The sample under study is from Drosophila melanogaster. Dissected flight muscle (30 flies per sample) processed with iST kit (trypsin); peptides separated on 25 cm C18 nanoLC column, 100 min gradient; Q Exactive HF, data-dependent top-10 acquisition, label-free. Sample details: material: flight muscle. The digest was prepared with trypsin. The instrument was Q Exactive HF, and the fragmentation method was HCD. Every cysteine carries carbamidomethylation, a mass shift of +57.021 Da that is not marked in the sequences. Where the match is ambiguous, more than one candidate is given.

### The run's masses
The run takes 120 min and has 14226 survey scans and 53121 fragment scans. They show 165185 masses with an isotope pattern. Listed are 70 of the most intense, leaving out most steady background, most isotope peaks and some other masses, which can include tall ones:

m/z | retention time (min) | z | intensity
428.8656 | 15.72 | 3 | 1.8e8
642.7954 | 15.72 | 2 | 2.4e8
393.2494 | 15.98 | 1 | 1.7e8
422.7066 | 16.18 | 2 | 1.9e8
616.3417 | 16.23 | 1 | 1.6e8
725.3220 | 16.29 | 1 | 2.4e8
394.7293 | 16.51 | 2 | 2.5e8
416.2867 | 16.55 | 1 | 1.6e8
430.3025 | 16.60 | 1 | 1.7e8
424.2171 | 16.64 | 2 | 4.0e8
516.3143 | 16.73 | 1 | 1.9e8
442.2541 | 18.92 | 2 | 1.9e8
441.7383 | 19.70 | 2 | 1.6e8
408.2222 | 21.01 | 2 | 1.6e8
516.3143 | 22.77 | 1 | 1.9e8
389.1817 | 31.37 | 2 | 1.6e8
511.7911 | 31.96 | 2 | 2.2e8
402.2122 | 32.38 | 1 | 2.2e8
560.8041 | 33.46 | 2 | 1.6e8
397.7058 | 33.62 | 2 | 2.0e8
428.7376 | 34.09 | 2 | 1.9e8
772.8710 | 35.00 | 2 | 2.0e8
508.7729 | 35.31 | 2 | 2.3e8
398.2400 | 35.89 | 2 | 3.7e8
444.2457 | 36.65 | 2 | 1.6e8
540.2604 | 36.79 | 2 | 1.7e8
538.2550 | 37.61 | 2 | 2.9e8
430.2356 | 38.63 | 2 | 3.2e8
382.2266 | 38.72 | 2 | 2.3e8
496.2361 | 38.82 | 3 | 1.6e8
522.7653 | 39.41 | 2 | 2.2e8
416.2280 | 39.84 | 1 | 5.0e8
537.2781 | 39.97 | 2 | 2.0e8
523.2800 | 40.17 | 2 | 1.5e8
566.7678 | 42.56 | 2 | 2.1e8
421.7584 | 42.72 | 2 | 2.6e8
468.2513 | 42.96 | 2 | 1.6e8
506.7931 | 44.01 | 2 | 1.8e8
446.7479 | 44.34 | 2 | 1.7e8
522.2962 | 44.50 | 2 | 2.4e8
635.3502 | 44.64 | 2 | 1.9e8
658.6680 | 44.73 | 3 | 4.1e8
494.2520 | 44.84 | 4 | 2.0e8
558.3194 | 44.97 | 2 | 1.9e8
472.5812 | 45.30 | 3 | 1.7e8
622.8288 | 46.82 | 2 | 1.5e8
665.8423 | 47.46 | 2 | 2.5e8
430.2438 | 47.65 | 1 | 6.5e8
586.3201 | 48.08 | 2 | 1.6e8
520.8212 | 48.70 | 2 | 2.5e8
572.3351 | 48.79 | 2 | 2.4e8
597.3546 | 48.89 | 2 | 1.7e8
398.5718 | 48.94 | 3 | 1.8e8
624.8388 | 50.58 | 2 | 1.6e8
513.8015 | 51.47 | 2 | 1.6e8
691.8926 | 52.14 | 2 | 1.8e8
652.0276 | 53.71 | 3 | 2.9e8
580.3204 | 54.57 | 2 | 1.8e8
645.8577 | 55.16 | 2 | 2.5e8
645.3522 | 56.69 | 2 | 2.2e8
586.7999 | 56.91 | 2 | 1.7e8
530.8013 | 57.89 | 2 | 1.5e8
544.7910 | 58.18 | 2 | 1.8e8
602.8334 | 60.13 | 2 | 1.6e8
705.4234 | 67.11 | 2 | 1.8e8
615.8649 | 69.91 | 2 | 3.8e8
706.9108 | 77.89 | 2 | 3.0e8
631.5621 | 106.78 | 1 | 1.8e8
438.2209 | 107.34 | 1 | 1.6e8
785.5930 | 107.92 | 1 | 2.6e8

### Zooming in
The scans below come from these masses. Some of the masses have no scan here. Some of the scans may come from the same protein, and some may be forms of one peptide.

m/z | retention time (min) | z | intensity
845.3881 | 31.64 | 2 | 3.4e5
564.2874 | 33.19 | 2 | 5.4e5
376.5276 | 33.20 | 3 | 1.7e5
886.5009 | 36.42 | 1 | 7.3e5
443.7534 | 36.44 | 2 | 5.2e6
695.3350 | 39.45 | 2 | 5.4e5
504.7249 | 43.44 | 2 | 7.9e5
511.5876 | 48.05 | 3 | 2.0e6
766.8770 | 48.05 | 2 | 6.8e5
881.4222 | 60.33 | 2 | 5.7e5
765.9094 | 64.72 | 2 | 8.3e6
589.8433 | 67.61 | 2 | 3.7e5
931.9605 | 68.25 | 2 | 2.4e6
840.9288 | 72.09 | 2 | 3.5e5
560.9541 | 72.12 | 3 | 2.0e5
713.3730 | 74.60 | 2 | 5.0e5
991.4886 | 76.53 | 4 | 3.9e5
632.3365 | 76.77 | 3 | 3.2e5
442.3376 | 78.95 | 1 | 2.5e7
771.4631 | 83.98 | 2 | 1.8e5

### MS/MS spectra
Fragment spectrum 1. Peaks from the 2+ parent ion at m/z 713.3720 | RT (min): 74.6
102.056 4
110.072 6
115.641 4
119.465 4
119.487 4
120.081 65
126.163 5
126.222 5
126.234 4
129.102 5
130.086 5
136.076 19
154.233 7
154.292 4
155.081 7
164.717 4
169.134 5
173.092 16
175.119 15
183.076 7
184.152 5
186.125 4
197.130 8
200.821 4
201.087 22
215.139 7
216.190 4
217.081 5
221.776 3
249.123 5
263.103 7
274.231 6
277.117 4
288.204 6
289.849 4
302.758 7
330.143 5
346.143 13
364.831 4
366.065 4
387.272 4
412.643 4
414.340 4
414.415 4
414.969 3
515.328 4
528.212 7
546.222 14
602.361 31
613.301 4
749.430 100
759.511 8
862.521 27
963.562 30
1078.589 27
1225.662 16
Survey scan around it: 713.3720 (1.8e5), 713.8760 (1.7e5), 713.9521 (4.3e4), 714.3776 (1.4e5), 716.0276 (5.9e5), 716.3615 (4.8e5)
Fragment ions: y1 +R at 175.119, y2 +L at 288.204, y3 +V at 387.272, y4 +Q at 515.328, y5 +S at 602.361, y6 +F at 749.430, y7 +I at 862.521, y8 +T at 963.562, y9 +D at 1078.589, y10 +F at 1225.662, b2 +EA at 201.087, b2-H2O at 183.076, b3-H2O at 330.143, b5-H2O at 546.222, a1 at 102.056, a2 at 173.092, int. TI-H2O at 197.130, int. TI at 215.139, int. DT at 217.081, int. FD at 263.103, imm. F at 120.081
Ranked matches:
#1 EAFDTIFSQVLR [99%]

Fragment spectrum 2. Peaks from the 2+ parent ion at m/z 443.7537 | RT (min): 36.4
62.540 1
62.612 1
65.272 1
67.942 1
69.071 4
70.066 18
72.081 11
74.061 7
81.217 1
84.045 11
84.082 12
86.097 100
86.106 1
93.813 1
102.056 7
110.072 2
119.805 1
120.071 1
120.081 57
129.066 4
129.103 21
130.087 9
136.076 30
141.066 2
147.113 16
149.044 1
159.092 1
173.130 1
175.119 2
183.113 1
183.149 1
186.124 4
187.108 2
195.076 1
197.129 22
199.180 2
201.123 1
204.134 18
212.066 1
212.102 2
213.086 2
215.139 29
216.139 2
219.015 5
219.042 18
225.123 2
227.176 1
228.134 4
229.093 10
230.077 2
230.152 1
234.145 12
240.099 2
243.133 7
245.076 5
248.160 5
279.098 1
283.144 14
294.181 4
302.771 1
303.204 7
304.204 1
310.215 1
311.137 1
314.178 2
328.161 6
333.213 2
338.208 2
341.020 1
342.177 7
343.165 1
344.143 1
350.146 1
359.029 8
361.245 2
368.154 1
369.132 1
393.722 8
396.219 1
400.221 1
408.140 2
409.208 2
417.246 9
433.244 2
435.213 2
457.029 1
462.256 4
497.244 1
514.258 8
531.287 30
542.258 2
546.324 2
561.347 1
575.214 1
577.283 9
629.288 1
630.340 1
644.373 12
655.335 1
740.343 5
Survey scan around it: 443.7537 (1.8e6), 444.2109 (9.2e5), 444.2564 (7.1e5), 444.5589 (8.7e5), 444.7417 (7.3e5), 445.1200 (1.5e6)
Fragment ions: y1 +K at 147.113, y2 +G at 204.134, y3 +V at 303.204, y4 +N at 417.246, y5 +N at 531.287, y6 +I at 644.373, b2 +EL at 243.133, y1-H2O at 129.103, y1-NH3 at 130.087, y2-H2O at 186.124, y2-NH3 at 187.108, y4-NH3 at 400.221, y5-NH3 at 514.258, y6-NH3^2+ at 314.178, b2-H2O at 225.123, b3-H2O at 338.208, a1 at 102.056, a2 at 215.139, int. LI-CO at 199.180, int. LI at 227.176, int. IN at 228.134, int. NN at 229.093, int. NNV at 328.161, int. INN at 342.177, imm. V at 72.081, imm. E-H2O at 84.045, imm. K-NH3 at 84.082, imm. L/I at 86.097
Ranked matches:
#1 ELINNVGK [99%]

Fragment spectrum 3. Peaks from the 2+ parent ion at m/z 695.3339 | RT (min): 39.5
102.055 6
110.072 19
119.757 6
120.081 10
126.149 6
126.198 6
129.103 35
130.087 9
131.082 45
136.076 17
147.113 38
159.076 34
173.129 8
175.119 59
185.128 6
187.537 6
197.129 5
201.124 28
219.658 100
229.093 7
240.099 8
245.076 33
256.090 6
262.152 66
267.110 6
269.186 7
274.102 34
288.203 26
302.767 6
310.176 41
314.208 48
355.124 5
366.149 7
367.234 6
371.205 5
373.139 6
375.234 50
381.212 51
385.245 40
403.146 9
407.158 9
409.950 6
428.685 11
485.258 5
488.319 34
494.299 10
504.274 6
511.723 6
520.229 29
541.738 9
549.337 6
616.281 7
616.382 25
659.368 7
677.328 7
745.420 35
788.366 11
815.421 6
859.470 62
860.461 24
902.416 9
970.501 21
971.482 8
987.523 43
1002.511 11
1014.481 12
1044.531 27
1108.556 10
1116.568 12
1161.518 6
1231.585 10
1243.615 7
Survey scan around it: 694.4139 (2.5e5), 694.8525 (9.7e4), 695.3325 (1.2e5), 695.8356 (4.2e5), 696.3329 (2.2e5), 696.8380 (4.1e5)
Fragment ions: y1 +R at 175.119, y2 +S at 262.152, y3 +L at 375.234, y4 +L at 488.319, y5 +Q at 616.382, y6 +E at 745.420, y7 +N at 859.470, y8 +Q at 987.523, y9 +E at 1116.568, y10 +D at 1231.585, b2 +SA at 159.076, b3 +D at 274.102, b4 +E at 403.146, y8-NH3 at 970.501, y8-H2O^2+ at 485.258, b3-H2O at 256.090, a2 at 131.082, int. LLS at 314.208, imm. E at 102.055
Ranked matches:
#1 SADEQNEQLLSR [99%]

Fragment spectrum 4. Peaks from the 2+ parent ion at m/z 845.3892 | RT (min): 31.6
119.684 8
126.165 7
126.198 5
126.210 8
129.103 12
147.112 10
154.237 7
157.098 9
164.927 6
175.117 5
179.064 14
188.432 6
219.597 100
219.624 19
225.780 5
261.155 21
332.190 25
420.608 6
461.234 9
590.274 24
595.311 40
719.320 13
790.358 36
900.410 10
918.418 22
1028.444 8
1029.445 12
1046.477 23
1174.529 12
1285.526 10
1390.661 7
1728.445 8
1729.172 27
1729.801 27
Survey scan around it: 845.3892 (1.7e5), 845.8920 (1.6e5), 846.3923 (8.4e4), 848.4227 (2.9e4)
Fragment ions: y1 +K at 147.112, y2 +N at 261.155, y3 +A at 332.190, y4 +E at 461.234, y5 +E at 590.274, y6 +E at 719.320, y7 +A at 790.358, y8 +Q at 918.418, y9 +Q at 1046.477, y10 +Q at 1174.529, b2 +VG at 157.098, b9 at 900.410, y9-H2O at 1028.444, y9-NH3 at 1029.445, a2 at 129.103
Ranked matches:
#1 VGGSSQQQQAEEEANK [99%]

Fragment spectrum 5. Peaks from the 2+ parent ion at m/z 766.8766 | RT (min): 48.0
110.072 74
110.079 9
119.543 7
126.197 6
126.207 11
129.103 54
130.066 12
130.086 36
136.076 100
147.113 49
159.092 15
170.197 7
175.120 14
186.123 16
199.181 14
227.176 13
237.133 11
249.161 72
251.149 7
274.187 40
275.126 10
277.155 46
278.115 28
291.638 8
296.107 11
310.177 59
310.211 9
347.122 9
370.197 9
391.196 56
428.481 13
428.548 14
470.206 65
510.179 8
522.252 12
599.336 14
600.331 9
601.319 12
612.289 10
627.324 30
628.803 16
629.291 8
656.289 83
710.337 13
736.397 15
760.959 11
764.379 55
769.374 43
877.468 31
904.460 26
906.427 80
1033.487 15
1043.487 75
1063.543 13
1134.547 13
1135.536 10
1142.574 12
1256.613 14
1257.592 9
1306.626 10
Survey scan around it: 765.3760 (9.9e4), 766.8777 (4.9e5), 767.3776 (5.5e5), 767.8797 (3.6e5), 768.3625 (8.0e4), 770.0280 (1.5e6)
Fragment ions: y1 +K at 147.113, y2 +Y at 310.177, y3 +C at 470.206, y4 +W at 656.289, y5 +I at 769.374, y6 +H at 906.427, y7 +H at 1043.487, y7^2+ at 522.252, y8 +V at 1142.574, y9 +N at 1256.613, y9^2+ at 628.803, y10^2+ +Y at 710.337, b2 +LY at 277.155, b3 +N at 391.196, b5 +VH at 627.324, b6 +H at 764.379, b7 +I at 877.468, b8 +W at 1063.543, b9^2+ +C at 612.289, y1-H2O at 129.103, y1-NH3 at 130.086, a2 at 249.161, int. VH at 237.133, int. HI at 251.149, int. HH at 275.126, int. YN at 278.115, int. WCY at 510.179, imm. H at 110.072, imm. Y at 136.076, imm. W at 159.092
Ranked matches:
#1 LYNVHHIWCYK [99%]

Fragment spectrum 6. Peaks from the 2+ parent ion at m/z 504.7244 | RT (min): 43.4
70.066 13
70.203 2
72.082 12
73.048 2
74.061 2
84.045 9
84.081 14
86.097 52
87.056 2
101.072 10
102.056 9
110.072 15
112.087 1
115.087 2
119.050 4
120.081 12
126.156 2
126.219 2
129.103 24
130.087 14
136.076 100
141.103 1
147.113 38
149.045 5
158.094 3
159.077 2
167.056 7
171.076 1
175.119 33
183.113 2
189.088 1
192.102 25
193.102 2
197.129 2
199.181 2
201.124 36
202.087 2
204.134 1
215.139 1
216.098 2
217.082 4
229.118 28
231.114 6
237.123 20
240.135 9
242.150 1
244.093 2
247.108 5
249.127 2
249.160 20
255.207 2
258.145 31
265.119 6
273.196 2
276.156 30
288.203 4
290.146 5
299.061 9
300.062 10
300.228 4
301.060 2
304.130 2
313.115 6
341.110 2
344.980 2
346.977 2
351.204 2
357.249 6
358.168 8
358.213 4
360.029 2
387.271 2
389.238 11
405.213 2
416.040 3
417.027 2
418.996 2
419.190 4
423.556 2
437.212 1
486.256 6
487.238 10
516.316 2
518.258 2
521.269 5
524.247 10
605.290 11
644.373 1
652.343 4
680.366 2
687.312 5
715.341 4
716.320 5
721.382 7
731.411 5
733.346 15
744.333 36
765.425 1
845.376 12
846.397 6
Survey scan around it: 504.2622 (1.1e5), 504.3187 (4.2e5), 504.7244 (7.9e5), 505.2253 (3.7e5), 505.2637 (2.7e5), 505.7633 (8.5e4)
Fragment ions: y1 +R at 175.119, y2 +D at 290.146, y3 +F at 437.212, y4 +S at 524.247, y5 +Y at 687.312, y6 +G at 744.333, y7 +T at 845.376, b2 +YT at 265.119, y1-NH3 at 158.094, b2-H2O at 247.108, b3-H2O at 304.130, a2 at 237.123, imm. T at 74.061, imm. R-NH3 at 112.087, imm. F at 120.081, imm. Y at 136.076
Ranked matches:
#1 YTGYSFDR [99%]

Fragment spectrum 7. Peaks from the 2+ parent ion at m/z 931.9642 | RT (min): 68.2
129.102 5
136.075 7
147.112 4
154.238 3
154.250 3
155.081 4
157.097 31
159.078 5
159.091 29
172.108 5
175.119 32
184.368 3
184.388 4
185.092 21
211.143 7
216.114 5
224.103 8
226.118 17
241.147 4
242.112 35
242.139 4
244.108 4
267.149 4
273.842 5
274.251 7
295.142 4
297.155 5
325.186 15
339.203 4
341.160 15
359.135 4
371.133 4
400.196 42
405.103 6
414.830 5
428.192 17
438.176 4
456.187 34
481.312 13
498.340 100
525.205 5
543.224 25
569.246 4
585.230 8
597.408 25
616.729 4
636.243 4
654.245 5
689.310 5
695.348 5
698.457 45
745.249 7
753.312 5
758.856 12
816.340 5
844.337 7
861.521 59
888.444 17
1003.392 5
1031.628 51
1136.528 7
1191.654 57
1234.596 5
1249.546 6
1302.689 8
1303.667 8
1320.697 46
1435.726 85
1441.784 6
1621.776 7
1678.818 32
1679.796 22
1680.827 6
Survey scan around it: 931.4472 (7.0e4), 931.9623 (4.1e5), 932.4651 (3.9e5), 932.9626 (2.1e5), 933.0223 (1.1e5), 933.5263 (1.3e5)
Fragment ions: y1 +R at 175.119, y4 +PLI at 498.340, y5 +V at 597.408, y6 +T at 698.457, y7 +Y at 861.521, y9 +VA at 1031.628, y10 +C at 1191.654, y11 +E at 1320.697, y12 +D at 1435.726, y14 +GW at 1678.818, y15^2+ +P at 888.444, b2 +SP at 185.092, b3 +G at 242.112, b4 +W at 428.192, b5 +D at 543.224, y4-NH3 at 481.312, y11-H2O at 1302.689, y11-NH3 at 1303.667, b3-H2O at 224.103, b5-H2O at 525.205, b6-H2O at 654.245, a2 at 157.097, a4 at 400.196, int. PG at 155.081, int. PL at 211.143, int. GW-CO at 216.114, int. GW at 244.108, int. PGW at 341.160, int. GWD at 359.135, int. PGWD at 456.187, int. PGWDE at 585.230, imm. Y at 136.075, imm. W at 159.091
Ranked matches:
#1 SPGWDECVAYTVPLIR [99%]

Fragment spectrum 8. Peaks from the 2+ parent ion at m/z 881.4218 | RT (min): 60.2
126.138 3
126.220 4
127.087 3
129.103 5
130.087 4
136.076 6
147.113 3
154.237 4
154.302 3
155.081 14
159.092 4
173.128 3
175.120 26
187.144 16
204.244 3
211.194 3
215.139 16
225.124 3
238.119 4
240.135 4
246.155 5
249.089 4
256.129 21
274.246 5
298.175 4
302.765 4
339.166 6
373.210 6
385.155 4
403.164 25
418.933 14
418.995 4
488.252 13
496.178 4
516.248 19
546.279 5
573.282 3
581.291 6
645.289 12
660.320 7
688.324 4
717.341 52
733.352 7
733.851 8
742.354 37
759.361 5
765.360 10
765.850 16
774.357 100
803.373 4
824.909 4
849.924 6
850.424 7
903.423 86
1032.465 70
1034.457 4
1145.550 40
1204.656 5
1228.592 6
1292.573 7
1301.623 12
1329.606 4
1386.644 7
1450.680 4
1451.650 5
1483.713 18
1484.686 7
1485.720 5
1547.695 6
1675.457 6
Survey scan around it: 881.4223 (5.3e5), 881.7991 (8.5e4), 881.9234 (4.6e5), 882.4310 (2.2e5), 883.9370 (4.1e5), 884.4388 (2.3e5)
Fragment ions: y1 +R at 175.120, y2 +A at 246.155, y4 +NW at 546.279, y5 +N at 660.320, y6 +G at 717.341, y7 +W at 903.423, y8 +E at 1032.465, y9 +I at 1145.550, y9^2+ at 573.282, y10 +M(+15.99) at 1292.573, y13 +PGT at 1547.695, y13^2+ at 774.357, b2 +LT at 215.139, y10-CH4SO at 1228.592, y11-H2O^2+ at 688.324, y13-CH4SO at 1483.713, y13-CH4SO^2+ at 742.354, y13-H2O^2+ at 765.360, y13-NH3^2+ at 765.850, a2 at 187.144, int. PG-CO at 127.087, int. PG at 155.081, int. TPG-H2O at 238.119, int. TM(+15.99) at 249.089, int. TPG at 256.129, int. PGTM(+15.99) at 403.164, int. PGTM(+15.99)I at 516.248, int. PGTM(+15.99)IE at 645.289, imm. W at 159.092
Ranked matches:
#1 LTPGTM(+15.99)IEWGNNWAR [99%]

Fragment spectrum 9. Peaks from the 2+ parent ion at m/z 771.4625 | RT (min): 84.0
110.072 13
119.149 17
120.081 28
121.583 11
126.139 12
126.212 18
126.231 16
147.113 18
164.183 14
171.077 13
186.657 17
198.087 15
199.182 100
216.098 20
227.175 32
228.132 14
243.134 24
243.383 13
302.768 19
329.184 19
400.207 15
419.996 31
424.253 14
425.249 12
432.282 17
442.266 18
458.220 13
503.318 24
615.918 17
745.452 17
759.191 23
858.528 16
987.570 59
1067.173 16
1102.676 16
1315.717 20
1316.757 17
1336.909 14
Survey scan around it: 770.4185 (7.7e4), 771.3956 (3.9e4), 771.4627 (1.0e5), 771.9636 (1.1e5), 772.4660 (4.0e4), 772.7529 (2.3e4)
Fragment ions: y1 +K at 147.113, y4 +LAT at 432.282, y5 +A at 503.318, y7 +LE at 745.452, y8 +L at 858.528, y9 +E at 987.570, b2 +II at 227.175, b4 +NT at 442.266, b4-H2O at 424.253, a2 at 199.182, int. INT at 329.184
Ranked matches:
#1 IINTLELLEALATK [99%]

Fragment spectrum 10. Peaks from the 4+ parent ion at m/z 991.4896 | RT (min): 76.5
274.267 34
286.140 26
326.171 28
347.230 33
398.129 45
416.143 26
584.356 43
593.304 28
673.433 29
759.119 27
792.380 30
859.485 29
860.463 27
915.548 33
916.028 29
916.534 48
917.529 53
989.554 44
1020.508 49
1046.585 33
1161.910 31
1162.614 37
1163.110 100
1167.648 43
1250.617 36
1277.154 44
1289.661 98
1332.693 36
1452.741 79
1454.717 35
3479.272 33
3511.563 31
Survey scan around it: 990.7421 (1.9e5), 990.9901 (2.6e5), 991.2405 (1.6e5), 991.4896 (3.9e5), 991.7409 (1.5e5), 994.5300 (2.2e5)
Fragment ions: y5 at 584.356, y8 +GYL at 917.529, y10 +HL at 1167.648, y15^2+ at 859.485, y16^2+ +L at 916.028, y17^2+ +F at 989.554, y19^2+ +CW at 1162.614, y21^2+ +TQ at 1277.154, y22-NH3^2+ at 1332.693, int. PVE at 326.171, y16^2+ 13C at 916.534, y19^2+ 13C at 1163.110
Ranked matches:
#1 DFSQPVENTNFQTQCWFLTLQAHHLGYLPAIQR selected as M+3 [65%]
#2 DFSQPVENTN(+0.98)FQTQCWFLTLQAHHLGYLPAIQR selected as M+2 [10%]
#3 DFSQPVEN(+0.98)TNFQTQCWFLTLQAHHLGYLPAIQR selected as M+2 [10%]

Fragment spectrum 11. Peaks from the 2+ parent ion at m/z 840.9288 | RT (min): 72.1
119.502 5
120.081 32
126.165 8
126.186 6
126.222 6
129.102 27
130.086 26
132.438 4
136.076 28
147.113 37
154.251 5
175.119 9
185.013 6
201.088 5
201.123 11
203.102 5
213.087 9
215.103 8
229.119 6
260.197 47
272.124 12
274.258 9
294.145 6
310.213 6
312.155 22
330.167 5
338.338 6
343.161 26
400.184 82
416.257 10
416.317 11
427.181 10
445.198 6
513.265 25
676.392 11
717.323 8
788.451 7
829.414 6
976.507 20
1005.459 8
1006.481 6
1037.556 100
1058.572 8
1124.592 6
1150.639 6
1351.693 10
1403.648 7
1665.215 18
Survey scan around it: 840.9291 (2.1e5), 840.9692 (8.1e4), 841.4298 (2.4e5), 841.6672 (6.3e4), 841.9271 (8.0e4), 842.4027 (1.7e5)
Fragment ions: y1 +K at 147.113, y2 +I at 260.197, y6 at 676.392, y8 +HY at 976.507, y11 +DLF at 1351.693, b3 +ETV at 330.167, b4 +D at 445.198, b8 at 1005.459, y1-H2O at 129.102, y1-NH3 at 130.086, b2-H2O at 213.087, b3-H2O at 312.155, b4-H2O at 427.181, b12-H2O at 1403.648, a2 at 203.102, imm. F at 120.081, imm. Y at 136.076
Ranked matches:
#1 ETVDLFHYLTSDIK [90%]

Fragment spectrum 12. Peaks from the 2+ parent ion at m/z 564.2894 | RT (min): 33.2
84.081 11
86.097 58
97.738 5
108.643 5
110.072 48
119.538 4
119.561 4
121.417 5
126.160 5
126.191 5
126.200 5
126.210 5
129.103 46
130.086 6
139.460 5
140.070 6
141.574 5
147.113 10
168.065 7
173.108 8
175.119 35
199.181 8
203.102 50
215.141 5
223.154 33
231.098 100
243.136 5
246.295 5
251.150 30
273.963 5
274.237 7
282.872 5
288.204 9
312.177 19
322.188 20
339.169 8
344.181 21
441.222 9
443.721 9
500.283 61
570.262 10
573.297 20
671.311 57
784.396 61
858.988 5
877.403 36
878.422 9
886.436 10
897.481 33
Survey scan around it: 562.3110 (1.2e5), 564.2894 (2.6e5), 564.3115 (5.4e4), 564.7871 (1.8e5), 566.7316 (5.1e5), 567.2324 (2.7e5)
Fragment ions: y1 +R at 175.119, y2 +H at 312.177, y3 +E at 441.222, y4 +E at 570.262, y5 +T at 671.311, y6 +L at 784.396, y7 +I at 897.481, b2 +TE at 231.098, b3 +I at 344.181, a2 at 203.102, int. LT at 215.141, int. EI at 243.136, imm. L/I at 86.097, imm. H at 110.072
Ranked matches:
#1 TEILTEEHR [99%]

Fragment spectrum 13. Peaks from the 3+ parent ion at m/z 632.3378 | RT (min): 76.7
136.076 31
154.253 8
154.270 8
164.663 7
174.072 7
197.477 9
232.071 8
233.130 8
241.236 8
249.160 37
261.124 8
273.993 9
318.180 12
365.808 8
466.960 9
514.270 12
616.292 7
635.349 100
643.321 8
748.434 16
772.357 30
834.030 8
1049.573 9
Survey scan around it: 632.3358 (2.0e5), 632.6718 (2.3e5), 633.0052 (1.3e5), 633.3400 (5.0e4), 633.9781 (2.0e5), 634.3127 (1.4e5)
Fragment ions: y5 at 635.349, y5^2+ at 318.180, y6 +L at 748.434
Ranked matches:
#1 DELVDRLSSMLNFNLK selected as M+1 [40%]

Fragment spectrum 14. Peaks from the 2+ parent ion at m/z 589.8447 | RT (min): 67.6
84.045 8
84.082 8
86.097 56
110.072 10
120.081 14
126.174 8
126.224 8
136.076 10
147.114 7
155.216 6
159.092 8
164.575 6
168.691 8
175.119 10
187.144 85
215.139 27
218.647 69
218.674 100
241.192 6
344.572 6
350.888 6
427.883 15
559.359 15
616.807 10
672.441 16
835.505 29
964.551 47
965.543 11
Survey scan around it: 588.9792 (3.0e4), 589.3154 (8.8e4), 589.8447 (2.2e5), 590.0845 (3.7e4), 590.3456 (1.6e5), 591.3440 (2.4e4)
Fragment ions: y1 +R at 175.119, y5 at 559.359, y6 +I at 672.441, y7 +Y at 835.505, y8 +E at 964.551, b2 +TL at 215.139, a2 at 187.144, imm. E-H2O at 84.045, imm. L/I at 86.097, imm. Y at 136.076
Ranked matches:
#1 TLEYIASILR [99%]

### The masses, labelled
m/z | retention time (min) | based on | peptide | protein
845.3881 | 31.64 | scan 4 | VGGSSQQQQAEEEANK | mtd
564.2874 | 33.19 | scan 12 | TEILTEEHR | mtd
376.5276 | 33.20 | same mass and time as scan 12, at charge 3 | TEILTEEHR | mtd
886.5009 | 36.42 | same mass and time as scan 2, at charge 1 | ELINNVGK | Reactive oxygen species modulator 1 (Q9VUM2)
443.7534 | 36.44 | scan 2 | ELINNVGK | Reactive oxygen species modulator 1 (Q9VUM2)
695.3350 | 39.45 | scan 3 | SADEQNEQLLSR | Ube4B
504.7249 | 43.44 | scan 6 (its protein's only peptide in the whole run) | YTGYSFDR | bsk (rests on one peptide)
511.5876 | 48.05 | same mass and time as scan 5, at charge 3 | LYNVHHIWCYK | Nipsnap
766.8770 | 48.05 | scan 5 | LYNVHHIWCYK | Nipsnap
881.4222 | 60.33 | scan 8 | LTPGTM(+15.99)IEWGNNWAR | Nipsnap
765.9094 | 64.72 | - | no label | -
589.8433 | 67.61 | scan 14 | TLEYIASILR | Ube4B
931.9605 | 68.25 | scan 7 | SPGWDECVAYTVPLIR | Nipsnap
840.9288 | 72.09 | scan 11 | ETVDLFHYLTSDIK | Ube4B
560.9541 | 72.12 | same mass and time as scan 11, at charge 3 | ETVDLFHYLTSDIK | Ube4B
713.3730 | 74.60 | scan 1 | EAFDTIFSQVLR | Ube4B
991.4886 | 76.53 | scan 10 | DFSQPVENTNFQTQCWFLTLQAHHLGYLPAIQR selected as M+3 (uncertain) | Ube4B
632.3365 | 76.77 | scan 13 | DELVDRLSSMLNFNLK selected as M+1 (only a guess) | Ube4B, if the peptide is right
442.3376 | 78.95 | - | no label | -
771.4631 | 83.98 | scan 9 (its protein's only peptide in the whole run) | IINTLELLEALATK | Rilpl (rests on one peptide)

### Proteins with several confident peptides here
- Scans 1, 3, 10, 11 and 14: 5 peptides of Ubiquitin conjugation factor E4 B (Ube4B, Q9VK44). These scans cover residues 200-211, 433-444, 571-580, 654-686 and 1005-1018 of its 1217 residues. Scan 13 may belong here too.
- Scans 4 and 12: 2 peptides of Oxidation resistance protein 1 (mtd, A0A0B4K620). These scans cover residues 430-445 and 1182-1190 of its 1344 residues.
- Scans 5, 7 and 8: 3 peptides of Protein NipSnap (Nipsnap, Q9VXK0). These scans cover residues 181-195, 217-227 and 242-257 of its 273 residues.